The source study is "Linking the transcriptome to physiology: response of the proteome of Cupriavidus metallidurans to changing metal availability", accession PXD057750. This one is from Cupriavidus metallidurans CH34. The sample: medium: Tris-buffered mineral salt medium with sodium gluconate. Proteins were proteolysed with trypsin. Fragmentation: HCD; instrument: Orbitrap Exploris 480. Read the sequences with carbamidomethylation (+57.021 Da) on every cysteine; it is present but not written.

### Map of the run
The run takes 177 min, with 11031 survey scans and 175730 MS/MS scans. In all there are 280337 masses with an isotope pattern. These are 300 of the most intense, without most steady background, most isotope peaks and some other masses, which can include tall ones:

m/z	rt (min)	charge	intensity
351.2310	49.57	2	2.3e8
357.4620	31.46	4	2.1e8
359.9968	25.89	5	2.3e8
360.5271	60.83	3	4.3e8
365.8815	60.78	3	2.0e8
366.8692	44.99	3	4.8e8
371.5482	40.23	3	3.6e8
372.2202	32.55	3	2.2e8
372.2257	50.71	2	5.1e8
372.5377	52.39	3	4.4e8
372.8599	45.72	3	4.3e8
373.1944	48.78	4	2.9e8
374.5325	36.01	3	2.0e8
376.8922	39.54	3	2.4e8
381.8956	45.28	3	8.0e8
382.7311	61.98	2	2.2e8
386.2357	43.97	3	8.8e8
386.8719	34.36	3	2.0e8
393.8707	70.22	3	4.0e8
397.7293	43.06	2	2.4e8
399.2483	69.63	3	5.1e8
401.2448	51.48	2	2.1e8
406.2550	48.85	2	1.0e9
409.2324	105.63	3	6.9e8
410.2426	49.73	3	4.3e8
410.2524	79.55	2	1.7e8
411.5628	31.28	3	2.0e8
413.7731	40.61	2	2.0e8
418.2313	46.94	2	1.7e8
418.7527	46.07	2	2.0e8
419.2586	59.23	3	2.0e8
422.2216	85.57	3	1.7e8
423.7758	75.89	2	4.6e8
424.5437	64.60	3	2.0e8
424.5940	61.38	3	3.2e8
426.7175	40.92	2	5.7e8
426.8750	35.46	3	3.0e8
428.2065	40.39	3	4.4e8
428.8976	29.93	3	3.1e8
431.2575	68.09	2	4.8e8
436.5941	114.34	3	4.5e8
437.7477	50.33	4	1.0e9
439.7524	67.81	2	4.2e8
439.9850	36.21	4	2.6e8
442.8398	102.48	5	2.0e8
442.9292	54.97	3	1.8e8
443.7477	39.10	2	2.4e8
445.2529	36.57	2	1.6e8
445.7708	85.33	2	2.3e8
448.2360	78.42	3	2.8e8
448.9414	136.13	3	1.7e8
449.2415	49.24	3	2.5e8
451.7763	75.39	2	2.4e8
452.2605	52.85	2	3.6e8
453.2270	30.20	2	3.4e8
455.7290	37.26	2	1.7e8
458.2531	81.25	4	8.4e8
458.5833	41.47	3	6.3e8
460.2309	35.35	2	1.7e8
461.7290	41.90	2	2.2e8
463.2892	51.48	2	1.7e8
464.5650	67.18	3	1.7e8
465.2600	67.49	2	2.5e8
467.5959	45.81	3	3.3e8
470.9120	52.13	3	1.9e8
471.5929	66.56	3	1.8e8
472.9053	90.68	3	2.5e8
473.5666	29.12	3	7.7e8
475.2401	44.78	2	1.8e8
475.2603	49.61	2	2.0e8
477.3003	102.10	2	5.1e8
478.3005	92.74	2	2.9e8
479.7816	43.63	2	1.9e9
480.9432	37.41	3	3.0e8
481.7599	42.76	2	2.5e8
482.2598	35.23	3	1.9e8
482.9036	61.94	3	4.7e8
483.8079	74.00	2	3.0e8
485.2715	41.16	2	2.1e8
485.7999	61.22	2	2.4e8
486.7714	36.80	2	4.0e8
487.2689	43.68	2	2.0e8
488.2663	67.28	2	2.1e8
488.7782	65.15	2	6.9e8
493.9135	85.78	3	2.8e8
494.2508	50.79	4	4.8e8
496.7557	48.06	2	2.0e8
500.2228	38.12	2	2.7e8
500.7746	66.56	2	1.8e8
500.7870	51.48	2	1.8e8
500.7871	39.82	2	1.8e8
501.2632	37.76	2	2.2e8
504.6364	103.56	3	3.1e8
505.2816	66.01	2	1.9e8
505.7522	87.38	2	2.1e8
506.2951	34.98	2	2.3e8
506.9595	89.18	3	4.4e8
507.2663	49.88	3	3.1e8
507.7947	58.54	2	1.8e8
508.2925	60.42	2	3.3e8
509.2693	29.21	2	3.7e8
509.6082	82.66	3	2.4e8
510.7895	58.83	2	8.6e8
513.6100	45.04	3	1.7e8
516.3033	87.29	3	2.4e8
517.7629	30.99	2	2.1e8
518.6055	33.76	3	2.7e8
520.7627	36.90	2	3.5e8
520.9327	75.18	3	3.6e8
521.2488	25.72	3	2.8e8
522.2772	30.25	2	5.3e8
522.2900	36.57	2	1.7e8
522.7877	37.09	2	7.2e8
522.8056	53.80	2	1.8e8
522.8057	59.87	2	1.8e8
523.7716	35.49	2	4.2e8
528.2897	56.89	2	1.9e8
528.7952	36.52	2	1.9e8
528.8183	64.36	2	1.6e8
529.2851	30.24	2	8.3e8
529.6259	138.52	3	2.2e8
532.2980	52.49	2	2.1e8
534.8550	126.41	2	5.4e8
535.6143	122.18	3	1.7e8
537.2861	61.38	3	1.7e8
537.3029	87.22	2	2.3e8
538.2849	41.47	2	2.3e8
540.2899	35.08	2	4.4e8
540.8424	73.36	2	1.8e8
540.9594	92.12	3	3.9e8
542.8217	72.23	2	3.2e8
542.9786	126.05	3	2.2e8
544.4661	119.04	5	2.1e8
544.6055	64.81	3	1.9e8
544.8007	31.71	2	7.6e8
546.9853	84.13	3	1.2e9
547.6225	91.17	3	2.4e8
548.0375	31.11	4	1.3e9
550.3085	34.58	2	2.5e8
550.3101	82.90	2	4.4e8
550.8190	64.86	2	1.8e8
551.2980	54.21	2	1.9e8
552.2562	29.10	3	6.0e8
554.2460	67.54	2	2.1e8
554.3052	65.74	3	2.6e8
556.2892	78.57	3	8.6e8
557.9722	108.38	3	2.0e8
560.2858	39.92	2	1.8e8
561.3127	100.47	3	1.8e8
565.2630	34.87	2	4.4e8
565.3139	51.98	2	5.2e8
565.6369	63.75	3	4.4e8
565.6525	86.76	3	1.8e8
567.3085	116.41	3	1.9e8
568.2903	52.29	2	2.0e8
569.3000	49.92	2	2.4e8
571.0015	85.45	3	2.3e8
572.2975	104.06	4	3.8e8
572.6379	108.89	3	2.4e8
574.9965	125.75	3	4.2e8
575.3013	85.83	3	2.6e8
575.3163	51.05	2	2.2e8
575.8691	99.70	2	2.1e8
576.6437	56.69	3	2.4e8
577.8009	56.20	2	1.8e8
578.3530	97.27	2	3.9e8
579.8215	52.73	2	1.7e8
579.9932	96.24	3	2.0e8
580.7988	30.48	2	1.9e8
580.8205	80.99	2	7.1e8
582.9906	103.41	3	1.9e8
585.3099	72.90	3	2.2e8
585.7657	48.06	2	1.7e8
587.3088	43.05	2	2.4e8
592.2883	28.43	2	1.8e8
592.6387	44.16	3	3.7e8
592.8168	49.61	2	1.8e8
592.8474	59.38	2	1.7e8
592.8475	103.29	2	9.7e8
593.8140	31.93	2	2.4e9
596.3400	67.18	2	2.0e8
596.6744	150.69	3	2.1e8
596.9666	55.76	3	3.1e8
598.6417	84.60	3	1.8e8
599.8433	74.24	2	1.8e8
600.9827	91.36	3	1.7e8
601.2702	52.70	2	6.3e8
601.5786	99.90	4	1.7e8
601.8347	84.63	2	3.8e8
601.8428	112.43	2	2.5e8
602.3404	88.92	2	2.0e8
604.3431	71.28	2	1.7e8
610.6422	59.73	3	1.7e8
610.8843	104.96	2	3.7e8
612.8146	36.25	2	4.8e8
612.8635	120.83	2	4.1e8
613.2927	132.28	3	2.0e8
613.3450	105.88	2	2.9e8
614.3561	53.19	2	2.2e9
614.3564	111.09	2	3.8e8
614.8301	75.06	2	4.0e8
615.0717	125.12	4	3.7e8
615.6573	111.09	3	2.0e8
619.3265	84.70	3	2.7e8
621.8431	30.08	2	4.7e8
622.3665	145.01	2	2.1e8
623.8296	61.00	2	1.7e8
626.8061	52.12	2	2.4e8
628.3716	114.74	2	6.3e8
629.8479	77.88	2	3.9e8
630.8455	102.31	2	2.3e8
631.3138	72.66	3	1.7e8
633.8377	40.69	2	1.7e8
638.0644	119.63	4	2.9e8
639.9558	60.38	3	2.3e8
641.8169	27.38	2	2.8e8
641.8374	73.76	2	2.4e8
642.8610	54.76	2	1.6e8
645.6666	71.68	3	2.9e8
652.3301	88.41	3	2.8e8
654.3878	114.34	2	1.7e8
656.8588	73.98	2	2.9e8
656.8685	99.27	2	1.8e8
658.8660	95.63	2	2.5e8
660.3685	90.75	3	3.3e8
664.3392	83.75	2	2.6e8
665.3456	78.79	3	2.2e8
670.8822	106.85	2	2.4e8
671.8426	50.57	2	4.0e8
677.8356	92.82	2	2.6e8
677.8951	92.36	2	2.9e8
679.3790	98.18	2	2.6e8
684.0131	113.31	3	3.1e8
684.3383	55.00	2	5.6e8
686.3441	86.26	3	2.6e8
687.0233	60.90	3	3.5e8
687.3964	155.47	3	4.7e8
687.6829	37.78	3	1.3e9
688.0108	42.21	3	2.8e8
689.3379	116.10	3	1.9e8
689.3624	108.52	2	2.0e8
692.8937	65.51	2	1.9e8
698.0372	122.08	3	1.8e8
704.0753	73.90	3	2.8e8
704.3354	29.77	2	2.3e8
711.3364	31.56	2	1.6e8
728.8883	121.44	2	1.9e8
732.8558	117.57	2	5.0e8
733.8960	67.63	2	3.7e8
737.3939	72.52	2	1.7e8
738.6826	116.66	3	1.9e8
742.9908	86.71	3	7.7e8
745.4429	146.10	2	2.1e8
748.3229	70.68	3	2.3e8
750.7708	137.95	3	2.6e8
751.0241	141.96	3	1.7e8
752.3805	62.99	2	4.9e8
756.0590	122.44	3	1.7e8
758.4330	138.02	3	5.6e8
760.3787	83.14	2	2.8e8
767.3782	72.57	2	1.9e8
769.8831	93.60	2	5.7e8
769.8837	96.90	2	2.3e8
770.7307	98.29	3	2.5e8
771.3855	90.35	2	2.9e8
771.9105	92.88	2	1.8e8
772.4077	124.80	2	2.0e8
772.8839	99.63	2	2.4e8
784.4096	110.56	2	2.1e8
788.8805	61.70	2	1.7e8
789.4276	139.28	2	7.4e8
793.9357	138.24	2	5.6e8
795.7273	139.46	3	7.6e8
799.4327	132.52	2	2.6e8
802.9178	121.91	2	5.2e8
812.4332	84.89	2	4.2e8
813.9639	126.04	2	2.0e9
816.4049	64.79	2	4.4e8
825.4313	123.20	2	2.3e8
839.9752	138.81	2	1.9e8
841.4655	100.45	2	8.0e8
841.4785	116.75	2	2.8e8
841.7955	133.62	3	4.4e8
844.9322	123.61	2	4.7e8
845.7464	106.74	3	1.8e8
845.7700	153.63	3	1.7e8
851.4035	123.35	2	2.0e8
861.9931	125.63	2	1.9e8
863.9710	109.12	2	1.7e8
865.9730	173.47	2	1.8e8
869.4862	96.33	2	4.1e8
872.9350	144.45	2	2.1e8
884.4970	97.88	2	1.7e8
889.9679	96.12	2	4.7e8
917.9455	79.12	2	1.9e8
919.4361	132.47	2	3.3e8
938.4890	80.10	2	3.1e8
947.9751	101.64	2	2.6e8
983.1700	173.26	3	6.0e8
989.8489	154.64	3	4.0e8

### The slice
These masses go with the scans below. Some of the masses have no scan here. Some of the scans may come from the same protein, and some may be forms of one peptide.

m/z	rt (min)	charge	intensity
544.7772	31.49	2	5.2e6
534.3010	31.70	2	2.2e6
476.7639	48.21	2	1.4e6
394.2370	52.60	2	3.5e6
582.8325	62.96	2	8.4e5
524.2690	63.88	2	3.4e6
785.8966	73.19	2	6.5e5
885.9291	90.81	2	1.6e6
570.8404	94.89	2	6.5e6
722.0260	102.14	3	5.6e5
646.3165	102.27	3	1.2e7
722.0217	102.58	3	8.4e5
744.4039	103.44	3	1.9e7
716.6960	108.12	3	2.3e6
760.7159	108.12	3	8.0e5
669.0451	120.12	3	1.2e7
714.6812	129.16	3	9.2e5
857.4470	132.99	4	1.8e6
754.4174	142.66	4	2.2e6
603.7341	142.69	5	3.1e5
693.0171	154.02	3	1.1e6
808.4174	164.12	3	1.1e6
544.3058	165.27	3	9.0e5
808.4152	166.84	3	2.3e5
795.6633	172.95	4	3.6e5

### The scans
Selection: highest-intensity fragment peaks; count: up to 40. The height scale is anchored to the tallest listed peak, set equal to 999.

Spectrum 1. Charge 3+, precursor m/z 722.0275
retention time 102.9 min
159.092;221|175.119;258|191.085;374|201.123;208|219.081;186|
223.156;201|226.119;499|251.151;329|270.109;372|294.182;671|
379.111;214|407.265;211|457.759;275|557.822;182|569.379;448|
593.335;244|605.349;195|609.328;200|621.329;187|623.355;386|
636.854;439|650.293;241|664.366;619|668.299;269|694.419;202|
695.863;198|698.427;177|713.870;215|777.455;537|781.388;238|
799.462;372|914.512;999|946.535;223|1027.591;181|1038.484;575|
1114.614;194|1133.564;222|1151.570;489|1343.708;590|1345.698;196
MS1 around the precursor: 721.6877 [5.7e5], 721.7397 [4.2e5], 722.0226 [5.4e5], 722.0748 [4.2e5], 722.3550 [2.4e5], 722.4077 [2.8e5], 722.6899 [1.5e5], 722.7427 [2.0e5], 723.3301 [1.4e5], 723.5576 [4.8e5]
Matched peaks:
175.119 → y1 +R
569.379 → y5
698.427 → y6 +E
799.462 → y7 +T
946.535 → y8 +F
1343.708 → y11 +PWN
219.081 → b2 +M[Oxidation]A
379.111 → b3 +C
191.085 → a2
159.092 → immonium W
Peptide call: M[Oxidation]ACVTNKPWNFTEPLLAR, probability 90%
Source protein: Phosphoglycolate phosphatase (cbbZ2, Q1LIH7)

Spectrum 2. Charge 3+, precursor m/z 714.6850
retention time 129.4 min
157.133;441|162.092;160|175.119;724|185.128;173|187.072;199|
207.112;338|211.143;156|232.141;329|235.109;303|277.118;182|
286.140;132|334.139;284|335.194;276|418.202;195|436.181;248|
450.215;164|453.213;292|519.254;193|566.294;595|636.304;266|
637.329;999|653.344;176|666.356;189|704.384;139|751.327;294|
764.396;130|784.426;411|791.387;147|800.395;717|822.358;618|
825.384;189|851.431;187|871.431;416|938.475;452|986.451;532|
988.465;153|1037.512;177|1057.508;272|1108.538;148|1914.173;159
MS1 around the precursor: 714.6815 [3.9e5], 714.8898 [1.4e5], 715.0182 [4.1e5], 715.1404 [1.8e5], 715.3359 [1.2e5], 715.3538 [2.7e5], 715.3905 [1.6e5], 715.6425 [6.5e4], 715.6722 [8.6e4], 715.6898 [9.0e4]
Matched peaks:
175.119 → y1 +R
453.213 → y3 +YD
566.294 → y4 +L
637.329 → y5 +A
800.395 → y6 +Y
871.431 → y7 +A
986.451 → y8 +D
1057.508 → y9 +A
235.109 → b2 +FS
653.344 → b6
825.384 → b8 +N[Deamidated]G
938.475 → b9 +L
636.304 → b12++ +FAD
436.181 → y3-NH3
751.327 → b7-NH3
207.112 → a2
157.133 → internal AL-CO
185.128 → internal AL
187.072 → internal AN[Deamidated]
211.143 → internal PL
286.140 → internal N[Deamidated]GL
334.139 → internal FAD
Peptide call: FSPLHAN[Deamidated]GLFADAYALYDR, probability 85%
Source protein: Phosphoglycolate phosphatase (cbbZ2, Q1LIH7)

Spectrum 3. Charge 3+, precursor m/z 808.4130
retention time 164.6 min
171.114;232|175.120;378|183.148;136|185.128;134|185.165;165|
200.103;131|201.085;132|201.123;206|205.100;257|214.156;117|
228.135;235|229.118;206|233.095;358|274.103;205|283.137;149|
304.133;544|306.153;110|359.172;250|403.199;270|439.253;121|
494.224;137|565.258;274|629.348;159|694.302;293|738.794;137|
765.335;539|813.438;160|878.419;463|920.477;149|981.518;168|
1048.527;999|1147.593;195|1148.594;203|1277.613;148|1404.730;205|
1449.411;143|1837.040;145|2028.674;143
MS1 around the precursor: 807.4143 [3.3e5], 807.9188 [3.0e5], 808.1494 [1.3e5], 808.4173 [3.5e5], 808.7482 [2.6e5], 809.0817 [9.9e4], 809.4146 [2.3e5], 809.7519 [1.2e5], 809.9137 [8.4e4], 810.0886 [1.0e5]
Matched peaks:
175.120 → y1 +R
494.224 → y4 +MGM
565.258 → y5 +A
283.137 → y5++
694.302 → y6 +E
765.335 → y7 +A
878.419 → y8 +L
1048.527 → y10 +GI
1147.593 → y11 +V
233.095 → b2 +TM
304.133 → b3 +A
403.199 → b4 +V
1148.594 → b12
205.100 → a2
171.114 → internal AV
185.128 → internal LA
200.103 → internal AQ
228.135 → internal NI
Peptide call: TMAVIGYGNIGAQVGILAEAMGMR, probability 99%
Source protein: D-3-phosphoglycerate dehydrogenase, NAD-binding (serA2, Q1LEM4)

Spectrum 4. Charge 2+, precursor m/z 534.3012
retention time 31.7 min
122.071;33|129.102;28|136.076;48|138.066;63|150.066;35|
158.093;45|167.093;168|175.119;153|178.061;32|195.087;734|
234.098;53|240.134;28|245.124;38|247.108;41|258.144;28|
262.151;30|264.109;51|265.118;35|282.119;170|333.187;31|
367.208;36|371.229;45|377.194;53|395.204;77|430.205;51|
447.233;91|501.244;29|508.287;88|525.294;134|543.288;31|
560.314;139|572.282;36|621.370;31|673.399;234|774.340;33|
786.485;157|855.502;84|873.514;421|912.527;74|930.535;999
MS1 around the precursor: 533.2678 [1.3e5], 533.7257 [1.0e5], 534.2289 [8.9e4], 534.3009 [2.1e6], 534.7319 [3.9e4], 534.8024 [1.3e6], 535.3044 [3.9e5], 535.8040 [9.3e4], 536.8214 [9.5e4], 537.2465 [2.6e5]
Matched peaks:
175.119 → y1 +R
262.151 → y2 +S
333.187 → y3 +A
447.233 → y4 +N
560.314 → y5 +I
673.399 → y6 +L
786.485 → y7 +I
873.514 → y8 +S
930.535 → y9 +G
195.087 → b2 +HG
282.119 → b3 +S
395.204 → b4 +I
508.287 → b5 +L
621.370 → b6 +I
158.093 → y1-NH3
245.124 → y2-NH3
430.205 → y4-NH3
543.288 → y5-NH3
855.502 → y8-H2O
912.527 → y9-H2O
264.109 → b3-H2O
377.194 → b4-H2O
167.093 → a2
367.208 → a4
525.294 → parent-H2O++
240.134 → internal GSI-H2O
258.144 → internal GSI
371.229 → internal GSIL
Peptide call: HGSILINASR, probability 99%
Source protein: D-3-phosphoglycerate dehydrogenase, NAD-binding (serA2, Q1LEM4)

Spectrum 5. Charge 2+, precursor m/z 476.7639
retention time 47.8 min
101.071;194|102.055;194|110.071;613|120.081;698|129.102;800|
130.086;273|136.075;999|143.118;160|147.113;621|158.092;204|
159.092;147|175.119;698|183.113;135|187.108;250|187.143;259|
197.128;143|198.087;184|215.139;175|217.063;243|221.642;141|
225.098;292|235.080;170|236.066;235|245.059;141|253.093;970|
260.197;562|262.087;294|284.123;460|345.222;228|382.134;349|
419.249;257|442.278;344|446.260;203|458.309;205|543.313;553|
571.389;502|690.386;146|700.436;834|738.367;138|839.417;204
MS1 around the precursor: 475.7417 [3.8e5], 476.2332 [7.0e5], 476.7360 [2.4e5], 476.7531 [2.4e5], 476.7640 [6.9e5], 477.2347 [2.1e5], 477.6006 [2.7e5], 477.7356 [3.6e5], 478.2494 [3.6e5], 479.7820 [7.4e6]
Matched peaks:
175.119 → y1 +R
345.222 → y3 +GI
458.309 → y4 +L
571.389 → y5 +L
700.436 → y6 +E
419.249 → y7++ +H
253.093 → b2 +DH
382.134 → b3 +E
158.092 → y1-NH3
235.080 → b2-H2O
225.098 → a2
102.055 → immonium E
110.071 → immonium H
Peptide call: DHELLGIR, probability 99%
Source protein: D-3-phosphoglycerate dehydrogenase, NAD-binding (serA2, Q1LEM4)

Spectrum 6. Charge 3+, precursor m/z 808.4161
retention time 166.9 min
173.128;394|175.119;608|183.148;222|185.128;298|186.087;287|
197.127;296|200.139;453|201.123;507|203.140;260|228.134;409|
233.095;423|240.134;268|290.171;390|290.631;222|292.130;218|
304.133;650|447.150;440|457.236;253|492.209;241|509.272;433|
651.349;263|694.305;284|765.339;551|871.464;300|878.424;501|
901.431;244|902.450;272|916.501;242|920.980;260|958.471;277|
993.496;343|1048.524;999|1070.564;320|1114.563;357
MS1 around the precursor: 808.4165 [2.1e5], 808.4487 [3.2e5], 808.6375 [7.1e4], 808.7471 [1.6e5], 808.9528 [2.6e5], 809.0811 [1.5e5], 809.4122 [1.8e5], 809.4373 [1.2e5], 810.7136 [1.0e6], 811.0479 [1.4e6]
The same precursor as scan 3, but 2 min later. Recurring here: scan 3's b2, b3, y1, y6, y7, y8 and y10.
Matched peaks:
175.119 → y1 +R
694.305 → y6
765.339 → y7 +A
878.424 → y8 +L
1048.524 → y10 +GI
233.095 → b2 +TM
304.133 → b3 +A
Peptide call: TMAVIGYGNIGAQVGILAEAMGMR, probability 90%
Source protein: D-3-phosphoglycerate dehydrogenase, NAD-binding (serA2, Q1LEM4)

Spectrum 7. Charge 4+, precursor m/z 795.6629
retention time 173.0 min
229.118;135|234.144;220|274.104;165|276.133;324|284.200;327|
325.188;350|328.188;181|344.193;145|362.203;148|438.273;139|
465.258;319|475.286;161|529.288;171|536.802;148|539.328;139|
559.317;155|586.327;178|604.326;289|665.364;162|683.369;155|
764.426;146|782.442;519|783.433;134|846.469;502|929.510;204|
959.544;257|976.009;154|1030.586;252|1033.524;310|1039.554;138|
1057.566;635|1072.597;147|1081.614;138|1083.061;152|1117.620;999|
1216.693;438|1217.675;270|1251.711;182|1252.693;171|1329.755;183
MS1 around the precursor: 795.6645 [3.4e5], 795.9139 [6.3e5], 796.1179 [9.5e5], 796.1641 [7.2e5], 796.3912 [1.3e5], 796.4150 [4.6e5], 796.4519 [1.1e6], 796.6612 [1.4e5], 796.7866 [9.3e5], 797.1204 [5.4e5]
Matched peaks:
539.328 → y5
1081.614 → y10
1251.711 → y12 +AV
976.009 → y19++
1033.524 → y20++ +D
1083.061 → y21++ +V
284.200 → b3 +AVI
783.433 → b8
Peptide call: AVIVDLDGTMVDTAGDFHAAVNAMLLALAHK, probability 90%
Source protein: Phosphoglycolate phosphatase (cbbZ2, Q1LIH7)

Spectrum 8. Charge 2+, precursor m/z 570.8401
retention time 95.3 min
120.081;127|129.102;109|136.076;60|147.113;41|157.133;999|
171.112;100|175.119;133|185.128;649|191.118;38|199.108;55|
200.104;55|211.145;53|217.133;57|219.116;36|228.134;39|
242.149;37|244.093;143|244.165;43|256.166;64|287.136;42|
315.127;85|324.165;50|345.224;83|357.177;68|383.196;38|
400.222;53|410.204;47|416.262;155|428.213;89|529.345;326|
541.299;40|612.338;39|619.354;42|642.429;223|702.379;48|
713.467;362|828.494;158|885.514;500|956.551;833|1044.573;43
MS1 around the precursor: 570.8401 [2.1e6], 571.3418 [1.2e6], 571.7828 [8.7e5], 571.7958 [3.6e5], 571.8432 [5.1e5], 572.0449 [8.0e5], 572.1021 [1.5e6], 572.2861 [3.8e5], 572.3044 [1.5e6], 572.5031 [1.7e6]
Matched peaks:
175.119 → y1 +R
345.224 → y3 +AV
416.262 → y4 +A
529.345 → y5 +L
642.429 → y6 +L
713.467 → y7 +A
828.494 → y8 +D
885.514 → y9 +G
956.551 → y10 +A
185.128 → b2 +AL
256.166 → b3 +A
428.213 → b5 +GD
612.338 → b7 +AL
410.204 → b5-H2O
157.133 → a2
400.222 → a5
171.112 → internal AV
242.149 → internal LAG
244.093 → internal AGD
315.127 → internal AGDA
357.177 → internal LAGD
Peptide call: ALAGDALLAAVR, probability 99%
Source protein: D-3-phosphoglycerate dehydrogenase, NAD-binding (serA2, Q1LEM4)

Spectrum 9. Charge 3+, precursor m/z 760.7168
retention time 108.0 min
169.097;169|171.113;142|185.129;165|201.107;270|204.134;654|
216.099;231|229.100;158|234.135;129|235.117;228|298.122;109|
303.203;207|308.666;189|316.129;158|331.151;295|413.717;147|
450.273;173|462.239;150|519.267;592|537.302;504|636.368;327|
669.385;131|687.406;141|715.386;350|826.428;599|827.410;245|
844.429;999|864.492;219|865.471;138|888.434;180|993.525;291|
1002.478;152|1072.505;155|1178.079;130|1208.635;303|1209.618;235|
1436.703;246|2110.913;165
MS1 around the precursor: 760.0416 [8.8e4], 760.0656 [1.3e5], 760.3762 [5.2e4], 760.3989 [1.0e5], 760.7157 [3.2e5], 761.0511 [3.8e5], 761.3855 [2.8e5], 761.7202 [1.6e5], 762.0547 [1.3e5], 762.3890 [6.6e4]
Matched peaks:
204.134 → y2 +GK
303.203 → y3 +V
450.273 → y4 +F
537.302 → y5 +S
636.368 → y6 +V
864.492 → y8 +DI
993.525 → y9 +E
1208.635 → y11 +SQ
1436.703 → y13 +PM
235.117 → b2 +HP
462.239 → b4 +NL
519.267 → b5 +G
308.666 → b6++ +P
715.386 → b7 +V
844.429 → b8 +E
1072.505 → b10 +PM
331.151 → b3-H2O
826.428 → b8-H2O
827.410 → b8-NH3
413.717 → b8-H2O++
171.113 → internal LG
201.107 → internal PM-CO
216.099 → internal SQ
229.100 → internal PM
298.122 → internal PMS-H2O
316.129 → internal PMS
Peptide call: HPNLGPVEPMSQEDIVSFVGK, probability 99%
Source protein: Phosphoglycolate phosphatase (cbbZ2, Q1LIH7)

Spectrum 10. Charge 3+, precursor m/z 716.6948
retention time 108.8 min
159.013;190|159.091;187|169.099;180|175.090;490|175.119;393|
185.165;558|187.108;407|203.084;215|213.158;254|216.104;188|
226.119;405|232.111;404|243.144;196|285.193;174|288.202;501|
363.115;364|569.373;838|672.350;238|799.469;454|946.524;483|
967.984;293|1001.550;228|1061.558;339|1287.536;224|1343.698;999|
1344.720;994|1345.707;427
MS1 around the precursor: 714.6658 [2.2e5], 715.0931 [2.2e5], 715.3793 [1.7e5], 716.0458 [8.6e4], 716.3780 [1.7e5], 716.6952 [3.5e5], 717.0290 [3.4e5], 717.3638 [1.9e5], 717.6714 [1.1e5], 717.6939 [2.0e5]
Against scan 1, this peptide measures about 16.00 Da lighter. The peaks in common include scan 1's y1, y5, y7, y8 and y11. Shifted by that mass: scan 1's b2 to 203.084, b3 to 363.115.
Matched peaks:
175.119 → y1 +R
569.373 → y5
285.193 → y5++
799.469 → y7 +TE
946.524 → y8 +F
1343.698 → y11 +PWN
672.350 → y11++
203.084 → b2 +MA
363.115 → b3 +C
175.090 → a2
243.144 → internal NK
159.091 → immonium W
Peptide call: MACVTNKPWNFTEPLLAR, probability 90%
Source protein: Phosphoglycolate phosphatase (cbbZ2, Q1LIH7)

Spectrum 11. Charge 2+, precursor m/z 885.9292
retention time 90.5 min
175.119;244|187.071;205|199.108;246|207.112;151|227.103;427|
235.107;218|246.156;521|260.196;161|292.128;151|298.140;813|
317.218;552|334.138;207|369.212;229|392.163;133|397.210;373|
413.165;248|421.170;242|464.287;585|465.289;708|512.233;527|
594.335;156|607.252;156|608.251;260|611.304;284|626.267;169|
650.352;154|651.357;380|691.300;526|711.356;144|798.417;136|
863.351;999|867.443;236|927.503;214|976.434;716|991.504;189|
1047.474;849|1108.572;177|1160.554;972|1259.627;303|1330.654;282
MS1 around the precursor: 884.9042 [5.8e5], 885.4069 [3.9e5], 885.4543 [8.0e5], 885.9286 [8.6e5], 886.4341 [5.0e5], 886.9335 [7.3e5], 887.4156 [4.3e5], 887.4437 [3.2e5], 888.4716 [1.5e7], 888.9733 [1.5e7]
Matched peaks:
175.119 → y1 +R
246.156 → y2 +A
691.300 → y6
863.351 → y8 +GD
976.434 → y9 +I
1047.474 → y10 +A
1160.554 → y11 +L
1259.627 → y12 +V
1330.654 → y13 +A
512.233 → b5
611.304 → b6 +V
187.071 → internal DA
199.108 → internal PE-CO
227.103 → internal PE
298.140 → internal PEA
397.210 → internal PEAV
413.165 → internal DPEA
Peptide call: VDPEAVLAIGDSENDAR, probability 99%
Source protein: Phosphoglycolate phosphatase (cbbZ2, Q1LIH7)

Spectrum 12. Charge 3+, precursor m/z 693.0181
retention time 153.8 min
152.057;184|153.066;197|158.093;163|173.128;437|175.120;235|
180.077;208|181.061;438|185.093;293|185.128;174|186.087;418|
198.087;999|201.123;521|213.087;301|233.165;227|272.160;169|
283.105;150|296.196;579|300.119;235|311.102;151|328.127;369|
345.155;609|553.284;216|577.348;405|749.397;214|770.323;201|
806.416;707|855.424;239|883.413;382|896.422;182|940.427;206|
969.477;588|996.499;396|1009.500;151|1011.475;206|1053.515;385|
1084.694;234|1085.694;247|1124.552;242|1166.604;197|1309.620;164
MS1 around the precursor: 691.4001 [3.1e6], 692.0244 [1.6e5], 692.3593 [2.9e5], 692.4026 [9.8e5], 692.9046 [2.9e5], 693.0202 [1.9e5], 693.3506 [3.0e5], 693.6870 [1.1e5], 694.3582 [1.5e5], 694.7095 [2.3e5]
Matched peaks:
175.120 → y1 +R
577.348 → y5
749.397 → y7 +GD
806.416 → y8 +G
969.477 → y9 +Y
272.160 → b3 +TGL
896.422 → b8
1009.500 → b9 +L
158.093 → y1-NH3
Peptide call: TGLAQYFDLVYGGDAFALR, probability 90%
Source protein: Phosphoglycolate phosphatase (cbbZ2, Q1LIH7)

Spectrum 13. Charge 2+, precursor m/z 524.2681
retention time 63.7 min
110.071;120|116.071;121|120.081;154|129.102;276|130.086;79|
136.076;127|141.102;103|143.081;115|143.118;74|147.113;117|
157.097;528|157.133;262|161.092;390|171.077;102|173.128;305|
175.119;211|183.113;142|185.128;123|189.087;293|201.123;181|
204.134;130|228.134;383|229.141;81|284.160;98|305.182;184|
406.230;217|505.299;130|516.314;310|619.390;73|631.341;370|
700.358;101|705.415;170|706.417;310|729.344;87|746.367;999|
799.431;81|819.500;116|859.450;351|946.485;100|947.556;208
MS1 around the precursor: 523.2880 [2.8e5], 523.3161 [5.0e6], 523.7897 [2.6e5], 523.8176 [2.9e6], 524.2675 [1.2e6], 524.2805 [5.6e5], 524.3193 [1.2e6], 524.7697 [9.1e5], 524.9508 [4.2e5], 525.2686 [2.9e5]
Matched peaks: nothing assigned
Peptide call: not identified
Seems to contain ions of: VGALSIVTTGK, charge 2, m/z 523.32; its peaks: y1 147.113, b2 157.097, y2 204.134, b3 228.134, y3 305.182, y4 406.230, y5 505.299, y7 705.415

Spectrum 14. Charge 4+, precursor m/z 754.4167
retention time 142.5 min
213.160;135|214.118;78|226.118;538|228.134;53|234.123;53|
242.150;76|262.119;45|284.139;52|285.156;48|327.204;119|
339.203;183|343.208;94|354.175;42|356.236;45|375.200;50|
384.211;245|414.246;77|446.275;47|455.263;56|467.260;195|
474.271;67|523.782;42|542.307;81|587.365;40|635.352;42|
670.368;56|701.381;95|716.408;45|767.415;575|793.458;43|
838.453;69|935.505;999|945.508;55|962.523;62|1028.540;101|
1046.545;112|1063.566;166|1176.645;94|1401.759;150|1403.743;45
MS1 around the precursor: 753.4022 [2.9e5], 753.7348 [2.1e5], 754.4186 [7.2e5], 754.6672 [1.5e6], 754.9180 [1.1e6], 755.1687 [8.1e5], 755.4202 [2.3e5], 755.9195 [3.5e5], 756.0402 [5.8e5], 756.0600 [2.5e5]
Matched peaks:
343.208 → y3 +PAR
414.246 → y4 +A
542.307 → y5 +Q
670.368 → y6 +Q
767.415 → y7 +P
384.211 → y7++
838.453 → y8 +A
935.505 → y9 +P
1063.566 → y10 +Q
1176.645 → y11 +I
1401.759 → y13 +PQ
701.381 → y13++
213.160 → b2 +LV
327.204 → b3 +N
474.271 → b4 +F
945.508 → b9
1046.545 → b10 +T
1028.540 → b10-H2O
446.275 → a4
214.118 → internal VN
226.118 → internal PQ
228.134 → internal NL
234.123 → internal NF-CO
242.150 → internal QI
262.119 → internal NF
285.156 → internal AVN
339.203 → internal LPQ
354.175 → internal PQQ
375.200 → internal NFL
467.260 → internal PQIQ
635.352 → internal PQIQPA
Peptide call: LVNFLETGATLGAVNLPQIQPAPQQAPAR, probability 99%
Source protein: D-3-phosphoglycerate dehydrogenase, NAD-binding (serA2, Q1LEM4)

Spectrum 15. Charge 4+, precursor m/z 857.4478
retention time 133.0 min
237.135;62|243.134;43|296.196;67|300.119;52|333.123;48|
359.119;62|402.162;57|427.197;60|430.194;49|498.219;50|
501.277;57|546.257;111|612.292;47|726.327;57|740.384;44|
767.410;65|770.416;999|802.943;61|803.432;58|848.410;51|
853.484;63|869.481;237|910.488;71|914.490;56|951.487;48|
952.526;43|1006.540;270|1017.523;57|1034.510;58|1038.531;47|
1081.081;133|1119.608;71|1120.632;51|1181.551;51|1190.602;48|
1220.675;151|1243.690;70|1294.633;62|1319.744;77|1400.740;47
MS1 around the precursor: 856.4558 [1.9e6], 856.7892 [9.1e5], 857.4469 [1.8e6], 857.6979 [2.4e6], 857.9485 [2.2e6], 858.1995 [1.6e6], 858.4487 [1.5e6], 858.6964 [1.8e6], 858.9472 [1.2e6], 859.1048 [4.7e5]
Matched peaks:
501.277 → y4
770.416 → y7 +PAT
869.481 → y8 +V
1006.540 → y9 +H
1220.675 → y11 +TL
1319.744 → y12 +V
802.943 → y15++ +ADV
910.488 → y17++ +SQ
1038.531 → y30+++
296.196 → b3-H2O
237.135 → internal VH
243.134 → internal LE
333.123 → internal GGAM[Oxidation]
402.162 → internal SQAD
Peptide call: LSIGGAM[Oxidation]PVHSLEDALSQADVVTLHVPATPQTR, probability 90%
Source protein: D-3-phosphoglycerate dehydrogenase, NAD-binding (serA2, Q1LEM4)

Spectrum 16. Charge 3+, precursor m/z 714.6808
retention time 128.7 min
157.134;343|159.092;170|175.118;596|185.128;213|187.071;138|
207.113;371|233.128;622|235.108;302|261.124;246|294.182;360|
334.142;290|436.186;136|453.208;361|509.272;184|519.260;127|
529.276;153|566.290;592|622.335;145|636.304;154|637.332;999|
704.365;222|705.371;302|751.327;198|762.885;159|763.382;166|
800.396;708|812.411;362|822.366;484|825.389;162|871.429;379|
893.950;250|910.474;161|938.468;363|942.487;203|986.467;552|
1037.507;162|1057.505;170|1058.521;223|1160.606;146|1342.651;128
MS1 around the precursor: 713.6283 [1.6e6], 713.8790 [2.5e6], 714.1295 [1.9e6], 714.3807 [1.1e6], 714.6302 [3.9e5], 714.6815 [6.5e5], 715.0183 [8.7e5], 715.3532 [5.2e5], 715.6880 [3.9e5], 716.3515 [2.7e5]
The same precursor as scan 2. Shared peaks include scan 2's y1, y3, y4, y5, y6, y7, y8 and y9.
Matched peaks:
175.118 → y1 +R
453.208 → y3 +YD
566.290 → y4 +L
637.332 → y5 +A
800.396 → y6 +Y
871.429 → y7 +A
986.467 → y8 +D
1057.505 → y9 +A
235.108 → b2 +FS
825.389 → b8
938.468 → b9 +L
636.304 → b12++ +FAD
1342.651 → b13 +A
436.186 → y3-NH3
751.327 → b7-NH3
207.113 → a2
910.474 → a9
157.134 → internal AL-CO
185.128 → internal AL
187.071 → internal AN[Deamidated]
334.142 → internal FAD
Peptide call: FSPLHAN[Deamidated]GLFADAYALYDR, probability 90%
Source protein: Phosphoglycolate phosphatase (cbbZ2, Q1LIH7)

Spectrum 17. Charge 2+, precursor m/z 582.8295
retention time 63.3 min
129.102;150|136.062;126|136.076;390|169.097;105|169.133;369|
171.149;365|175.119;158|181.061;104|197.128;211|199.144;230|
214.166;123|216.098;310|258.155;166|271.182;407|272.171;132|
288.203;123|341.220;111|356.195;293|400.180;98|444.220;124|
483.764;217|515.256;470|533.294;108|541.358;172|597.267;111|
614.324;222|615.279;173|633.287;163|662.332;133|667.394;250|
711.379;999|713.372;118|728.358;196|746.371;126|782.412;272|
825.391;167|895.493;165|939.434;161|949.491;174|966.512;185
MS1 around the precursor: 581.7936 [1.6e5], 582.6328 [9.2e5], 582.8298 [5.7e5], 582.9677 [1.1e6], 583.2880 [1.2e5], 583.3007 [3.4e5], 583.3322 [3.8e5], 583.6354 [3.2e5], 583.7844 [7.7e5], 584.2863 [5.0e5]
Matched peaks:
175.119 → y1 +R
272.171 → y2 +P
541.358 → y4 +IR
271.182 → y4++
966.512 → y7 +FYD
483.764 → y7++
533.294 → y8++ +V
199.144 → b2 +VV
949.491 → y7-NH3
171.149 → a2
136.076 → immonium Y
Peptide call: VVFYDIRPR, probability 99%
Source protein: D-3-phosphoglycerate dehydrogenase, NAD-binding (serA2, Q1LEM4)

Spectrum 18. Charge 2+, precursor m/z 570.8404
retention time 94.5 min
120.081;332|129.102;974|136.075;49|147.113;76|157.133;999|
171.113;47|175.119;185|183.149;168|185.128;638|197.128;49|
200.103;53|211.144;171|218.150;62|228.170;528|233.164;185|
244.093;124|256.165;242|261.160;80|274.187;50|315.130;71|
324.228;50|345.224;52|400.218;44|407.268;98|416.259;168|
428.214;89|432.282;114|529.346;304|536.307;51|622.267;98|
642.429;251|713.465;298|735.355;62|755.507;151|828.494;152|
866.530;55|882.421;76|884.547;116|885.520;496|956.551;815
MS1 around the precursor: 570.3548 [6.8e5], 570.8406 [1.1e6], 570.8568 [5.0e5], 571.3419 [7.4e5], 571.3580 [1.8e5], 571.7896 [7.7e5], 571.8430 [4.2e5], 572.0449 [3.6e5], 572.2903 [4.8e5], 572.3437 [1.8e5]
Same precursor as scan 8. Shared peaks include that scan's y3, y4, y5, y6, y7, y8, y9 and y10.
Matched peaks:
175.119 → y1 +R
274.187 → y2 +V
345.224 → y3 +A
416.259 → y4 +A
529.346 → y5 +L
642.429 → y6 +L
713.465 → y7 +A
828.494 → y8 +D
885.520 → y9 +G
956.551 → y10 +A
185.128 → b2 +AL
256.165 → b3 +A
428.214 → b5 +GD
157.133 → a2
228.170 → a3
400.218 → a5
171.113 → internal AV
244.093 → internal AGD
315.130 → internal AGDA
Peptide call: ALAGDALLAAVR, probability 99%
Source protein: D-3-phosphoglycerate dehydrogenase, NAD-binding (serA2, Q1LEM4)

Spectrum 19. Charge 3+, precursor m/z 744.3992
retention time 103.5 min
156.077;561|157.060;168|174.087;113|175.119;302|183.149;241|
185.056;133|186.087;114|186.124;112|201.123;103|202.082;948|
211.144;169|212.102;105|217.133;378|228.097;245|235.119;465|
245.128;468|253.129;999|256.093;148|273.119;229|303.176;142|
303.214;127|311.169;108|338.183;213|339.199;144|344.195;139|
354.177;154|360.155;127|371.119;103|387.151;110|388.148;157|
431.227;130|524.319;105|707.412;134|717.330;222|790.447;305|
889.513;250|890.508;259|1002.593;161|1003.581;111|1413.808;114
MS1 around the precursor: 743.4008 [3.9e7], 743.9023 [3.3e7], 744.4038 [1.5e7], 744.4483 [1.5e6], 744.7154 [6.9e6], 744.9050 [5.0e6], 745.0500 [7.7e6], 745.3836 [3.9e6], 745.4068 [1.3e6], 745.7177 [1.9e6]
Matched peaks:
156.077 → y1 +H
253.129 → y2 +P
354.177 → y3 +T
890.508 → y8
1413.808 → y13
707.412 → y13++
202.082 → b2 +SN
273.119 → b3 +A
388.148 → b4 +D
235.119 → y2-H2O
185.056 → b2-NH3
256.093 → b3-NH3
371.119 → b4-NH3
174.087 → a2
183.149 → internal PL-CO
186.087 → internal NA
186.124 → internal GK
211.144 → internal PL
212.102 → internal PN
217.133 → internal PF-CO
245.128 → internal PF
311.169 → internal PNV
344.195 → internal PFV
360.155 → internal DPF
431.227 → internal PFVS
524.319 → internal PLQGK
Peptide call: SNADPFVSPLQGKPNVILTPH, probability 90%
Source protein: D-3-phosphoglycerate dehydrogenase, NAD-binding (serA2, Q1LEM4)

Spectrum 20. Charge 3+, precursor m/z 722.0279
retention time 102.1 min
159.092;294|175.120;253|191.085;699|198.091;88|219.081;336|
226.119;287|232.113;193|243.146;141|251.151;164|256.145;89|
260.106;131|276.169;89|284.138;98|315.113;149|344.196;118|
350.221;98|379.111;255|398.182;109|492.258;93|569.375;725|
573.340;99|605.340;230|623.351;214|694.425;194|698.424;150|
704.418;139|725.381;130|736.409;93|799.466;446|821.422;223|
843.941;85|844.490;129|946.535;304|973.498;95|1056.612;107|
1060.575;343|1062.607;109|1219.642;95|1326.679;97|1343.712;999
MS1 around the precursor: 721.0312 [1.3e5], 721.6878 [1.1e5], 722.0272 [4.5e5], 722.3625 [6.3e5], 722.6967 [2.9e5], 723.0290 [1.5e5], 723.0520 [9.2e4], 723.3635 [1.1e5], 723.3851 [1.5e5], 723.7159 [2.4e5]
The same precursor as scan 1. The peaks in common include scan 1's b2, b3, y1, y5, y6, y7, y8 and y11.
Matched peaks:
175.120 → y1 +R
569.375 → y5
698.424 → y6 +E
799.466 → y7 +T
946.535 → y8 +F
1060.575 → y9 +N
1343.712 → y11 +PW
736.409 → y12++ +K
843.941 → y14++ +TN
973.498 → y16++ +CV
219.081 → b2 +M[Oxidation]A
379.111 → b3 +C
1326.679 → y11-NH3
315.113 → b3-CH4SO
191.085 → a2
232.113 → internal CV-CO
243.146 → internal NK
256.145 → internal PW-CO
260.106 → internal CV
284.138 → internal PW
398.182 → internal PWN
159.092 → immonium W
Peptide call: M[Oxidation]ACVTNKPWNFTEPLLAR, probability 99%
Source protein: Phosphoglycolate phosphatase (cbbZ2, Q1LIH7)

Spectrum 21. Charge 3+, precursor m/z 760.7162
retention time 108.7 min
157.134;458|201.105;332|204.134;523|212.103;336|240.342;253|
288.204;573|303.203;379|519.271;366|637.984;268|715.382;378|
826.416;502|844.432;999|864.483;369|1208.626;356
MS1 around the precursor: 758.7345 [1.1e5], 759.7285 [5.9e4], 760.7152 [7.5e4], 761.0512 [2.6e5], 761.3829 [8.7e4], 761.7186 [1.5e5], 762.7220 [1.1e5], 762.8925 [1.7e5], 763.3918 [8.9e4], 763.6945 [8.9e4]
The same precursor as scan 9. The peaks in common include that scan's b5, b8, y2, y3, y8 and y11.
Matched peaks:
204.134 → y2 +GK
303.203 → y3 +V
864.483 → y8
1208.626 → y11 +SQE
519.271 → b5
844.432 → b8 +PVE
826.416 → b8-H2O
212.103 → internal PN
Peptide call: HPNLGPVEPMSQEDIVSFVGK, probability 90%
Source protein: Phosphoglycolate phosphatase (cbbZ2, Q1LIH7)

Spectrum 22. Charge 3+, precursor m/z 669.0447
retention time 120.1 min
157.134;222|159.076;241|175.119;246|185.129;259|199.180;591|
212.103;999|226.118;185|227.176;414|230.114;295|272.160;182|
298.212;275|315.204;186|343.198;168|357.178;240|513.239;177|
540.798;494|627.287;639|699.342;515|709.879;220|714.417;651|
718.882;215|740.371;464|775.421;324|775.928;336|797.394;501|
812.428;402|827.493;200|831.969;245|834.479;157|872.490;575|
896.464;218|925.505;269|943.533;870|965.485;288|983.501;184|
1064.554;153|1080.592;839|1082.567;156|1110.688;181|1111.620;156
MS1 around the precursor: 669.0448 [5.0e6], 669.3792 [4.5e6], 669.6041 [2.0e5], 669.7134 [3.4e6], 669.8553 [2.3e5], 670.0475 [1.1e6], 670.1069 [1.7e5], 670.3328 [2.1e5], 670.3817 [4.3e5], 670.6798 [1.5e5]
Matched peaks:
175.119 → y1 +R
714.417 → y6
872.490 → y8 +SA
943.533 → y9 +A
1080.592 → y10 +H
540.798 → y10++
718.882 → y13++ +ENI
775.421 → y14++ +L
831.969 → y15++ +L
159.076 → b2 +AS
230.114 → b3 +A
343.198 → b4 +L
709.879 → y13-H2O++
212.103 → b3-H2O
315.204 → a4
157.134 → internal AL-CO
185.129 → internal AL
199.180 → internal LL-CO
227.176 → internal LL
272.160 → internal SAL
298.212 → internal ALL
357.178 → internal LEN
775.928 → y14++ isotope
Peptide call: ASALLLENIHASAQQLLGR, probability 99%
Source protein: D-3-phosphoglycerate dehydrogenase, NAD-binding (serA2, Q1LEM4)

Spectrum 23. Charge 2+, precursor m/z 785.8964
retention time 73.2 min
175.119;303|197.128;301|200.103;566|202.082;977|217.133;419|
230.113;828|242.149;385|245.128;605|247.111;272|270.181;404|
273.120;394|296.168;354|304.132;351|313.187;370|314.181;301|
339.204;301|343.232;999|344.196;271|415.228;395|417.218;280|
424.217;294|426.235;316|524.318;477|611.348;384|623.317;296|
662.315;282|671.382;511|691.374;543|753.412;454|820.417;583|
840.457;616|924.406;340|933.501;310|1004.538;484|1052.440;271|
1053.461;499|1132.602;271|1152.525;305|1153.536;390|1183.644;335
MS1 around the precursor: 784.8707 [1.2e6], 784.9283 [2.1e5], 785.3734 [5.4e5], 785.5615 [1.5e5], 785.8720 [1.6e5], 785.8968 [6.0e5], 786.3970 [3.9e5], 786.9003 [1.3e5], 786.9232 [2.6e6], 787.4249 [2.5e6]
Compared with scan 19, the neutral mass is about 660.40 Da lighter. The peaks in common include that scan's b2 and b3. Moved by the same mass: that scan's y8 to 230.113 (y2 here).
Matched peaks:
230.113 → y2 +PN
415.228 → y4 +GK
840.457 → y8
1183.644 → y11 +PFV
202.082 → b2 +SN
273.120 → b3 +A
245.128 → a3
314.181 → internal QGK
339.204 → internal PLQ
344.196 → internal PFV
426.235 → internal SPLQ
524.318 → internal PLQGK
Peptide call: SNADPFVSPLQGKPN, probability 99%
Source protein: D-3-phosphoglycerate dehydrogenase, NAD-binding (serA2, Q1LEM4)

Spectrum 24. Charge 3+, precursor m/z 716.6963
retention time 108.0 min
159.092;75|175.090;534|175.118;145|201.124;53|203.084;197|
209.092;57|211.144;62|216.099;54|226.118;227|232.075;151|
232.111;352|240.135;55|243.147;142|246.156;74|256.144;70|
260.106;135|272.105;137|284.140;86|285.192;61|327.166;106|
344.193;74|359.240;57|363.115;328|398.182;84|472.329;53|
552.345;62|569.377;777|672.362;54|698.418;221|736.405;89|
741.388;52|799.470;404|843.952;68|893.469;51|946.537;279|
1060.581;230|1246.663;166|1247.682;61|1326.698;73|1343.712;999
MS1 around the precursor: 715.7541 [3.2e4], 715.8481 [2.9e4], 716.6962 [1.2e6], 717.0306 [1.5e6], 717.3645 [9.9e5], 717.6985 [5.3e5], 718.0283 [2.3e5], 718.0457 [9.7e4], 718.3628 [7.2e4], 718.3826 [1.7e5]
The same precursor as scan 10. Recurring here: that scan's b3, y1, y5, y5++, y7, y8, y11 and y11++.
Matched peaks:
175.118 → y1 +R
246.156 → y2 +A
359.240 → y3 +L
472.329 → y4 +L
569.377 → y5 +P
285.192 → y5++
698.418 → y6 +E
799.470 → y7 +T
946.537 → y8 +F
1060.581 → y9 +N
1246.663 → y10 +W
1343.712 → y11 +P
672.362 → y11++
736.405 → y12++ +K
843.952 → y14++ +TN
203.084 → b2 +MA
363.115 → b3 +C
552.345 → y5-NH3
1326.698 → y11-NH3
175.090 → a2
201.124 → internal VT
211.144 → internal PL
216.099 → internal TN
232.075 → internal AC
232.111 → internal CV-CO
243.147 → internal NK
256.144 → internal PW-CO
260.106 → internal CV
284.140 → internal PW
344.193 → internal TNK
398.182 → internal PWN
159.092 → immonium W
Peptide call: MACVTNKPWNFTEPLLAR, probability 99%
Source protein: Phosphoglycolate phosphatase (cbbZ2, Q1LIH7)

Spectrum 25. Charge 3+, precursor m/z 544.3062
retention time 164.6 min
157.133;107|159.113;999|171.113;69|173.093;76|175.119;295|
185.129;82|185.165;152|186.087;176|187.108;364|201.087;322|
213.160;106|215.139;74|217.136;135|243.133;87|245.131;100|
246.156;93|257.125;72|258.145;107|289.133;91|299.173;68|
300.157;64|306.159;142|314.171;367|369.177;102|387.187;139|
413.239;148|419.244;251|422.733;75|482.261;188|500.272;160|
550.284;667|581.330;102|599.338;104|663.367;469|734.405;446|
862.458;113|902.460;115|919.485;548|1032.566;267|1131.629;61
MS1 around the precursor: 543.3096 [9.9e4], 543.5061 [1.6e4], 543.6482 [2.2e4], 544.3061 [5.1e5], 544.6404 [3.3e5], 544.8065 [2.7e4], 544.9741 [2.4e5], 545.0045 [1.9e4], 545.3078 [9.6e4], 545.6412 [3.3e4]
Matched peaks:
175.119 → y1 +R
306.159 → y2 +M
419.244 → y3 +L
550.284 → y4 +M
663.367 → y5 +I
734.405 → y6 +A
862.458 → y7 +Q
919.485 → y8 +G
1032.566 → y9 +I
1131.629 → y10 +V
187.108 → b2 +SV
258.145 → b3 +A
387.187 → b4 +E
500.272 → b5 +L
599.338 → b6 +V
289.133 → y2-NH3
902.460 → y8-NH3
369.177 → b4-H2O
482.261 → b5-H2O
581.330 → b6-H2O
159.113 → a2
157.133 → internal AI-CO
171.113 → internal VA
173.093 → internal AE-CO
185.129 → internal AI
185.165 → internal LV-CO
186.087 → internal GQ
201.087 → internal AE
213.160 → internal LV
215.139 → internal EL-CO
217.136 → internal IM-CO
243.133 → internal EL
245.131 → internal IM
257.125 → internal GQA
299.173 → internal IGQ
300.157 → internal VAE
314.171 → internal AEL
413.239 → internal VAEL
Peptide call: SVAELVIGQAIMLMR, probability 99%
Source protein: D-3-phosphoglycerate dehydrogenase, NAD-binding (serA2, Q1LEM4)

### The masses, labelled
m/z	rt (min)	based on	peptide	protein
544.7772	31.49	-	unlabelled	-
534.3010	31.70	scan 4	HGSILINASR	serA2
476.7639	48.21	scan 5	DHELLGIR	serA2
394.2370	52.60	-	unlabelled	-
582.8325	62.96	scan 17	VVFYDIRPR	serA2
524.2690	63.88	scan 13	unlabelled	-
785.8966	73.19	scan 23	SNADPFVSPLQGKPN	serA2
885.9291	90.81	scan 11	VDPEAVLAIGDSENDAR	cbbZ2
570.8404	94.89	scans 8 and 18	ALAGDALLAAVR	serA2
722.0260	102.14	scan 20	M[Oxidation]ACVTNKPWNFTEPLLAR	cbbZ2
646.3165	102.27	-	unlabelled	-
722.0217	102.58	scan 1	M[Oxidation]ACVTNKPWNFTEPLLAR	cbbZ2
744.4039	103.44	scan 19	SNADPFVSPLQGKPNVILTPH	serA2
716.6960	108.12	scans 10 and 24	MACVTNKPWNFTEPLLAR	cbbZ2
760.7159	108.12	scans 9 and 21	HPNLGPVEPMSQEDIVSFVGK	cbbZ2
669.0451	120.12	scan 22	ASALLLENIHASAQQLLGR	serA2
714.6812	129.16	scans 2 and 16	FSPLHAN[Deamidated]GLFADAYALYDR	cbbZ2
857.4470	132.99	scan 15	LSIGGAM[Oxidation]PVHSLEDALSQADVVTLHVPATPQTR	serA2
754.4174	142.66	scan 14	LVNFLETGATLGAVNLPQIQPAPQQAPAR	serA2
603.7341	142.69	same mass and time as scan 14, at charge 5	LVNFLETGATLGAVNLPQIQPAPQQAPAR	serA2
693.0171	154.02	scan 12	TGLAQYFDLVYGGDAFALR	cbbZ2
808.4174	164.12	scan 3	TMAVIGYGNIGAQVGILAEAMGMR	serA2
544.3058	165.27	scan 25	SVAELVIGQAIMLMR	serA2
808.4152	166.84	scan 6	TMAVIGYGNIGAQVGILAEAMGMR	serA2
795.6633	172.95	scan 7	AVIVDLDGTMVDTAGDFHAAVNAMLLALAHK	cbbZ2

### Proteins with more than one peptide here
- Scans 1, 2, 7, 9, 10, 11, 12, 16, 20, 21 and 24: 6 peptides of Phosphoglycolate phosphatase (cbbZ2, Q1LIH7). These scans cover residues 16-67, 81-99, 129-165 and 181-197 of its 246 residues.
- Scans 3, 4, 5, 6, 8, 14, 15, 17, 18, 19, 22, 23 and 25: 11 peptides of D-3-phosphoglycerate dehydrogenase, NAD-binding (serA2, Q1LEM4). These scans cover residues 33-51, 62-81, 132-146, 174-239, 252-261, 293-313 and 333-361 of its 432 residues.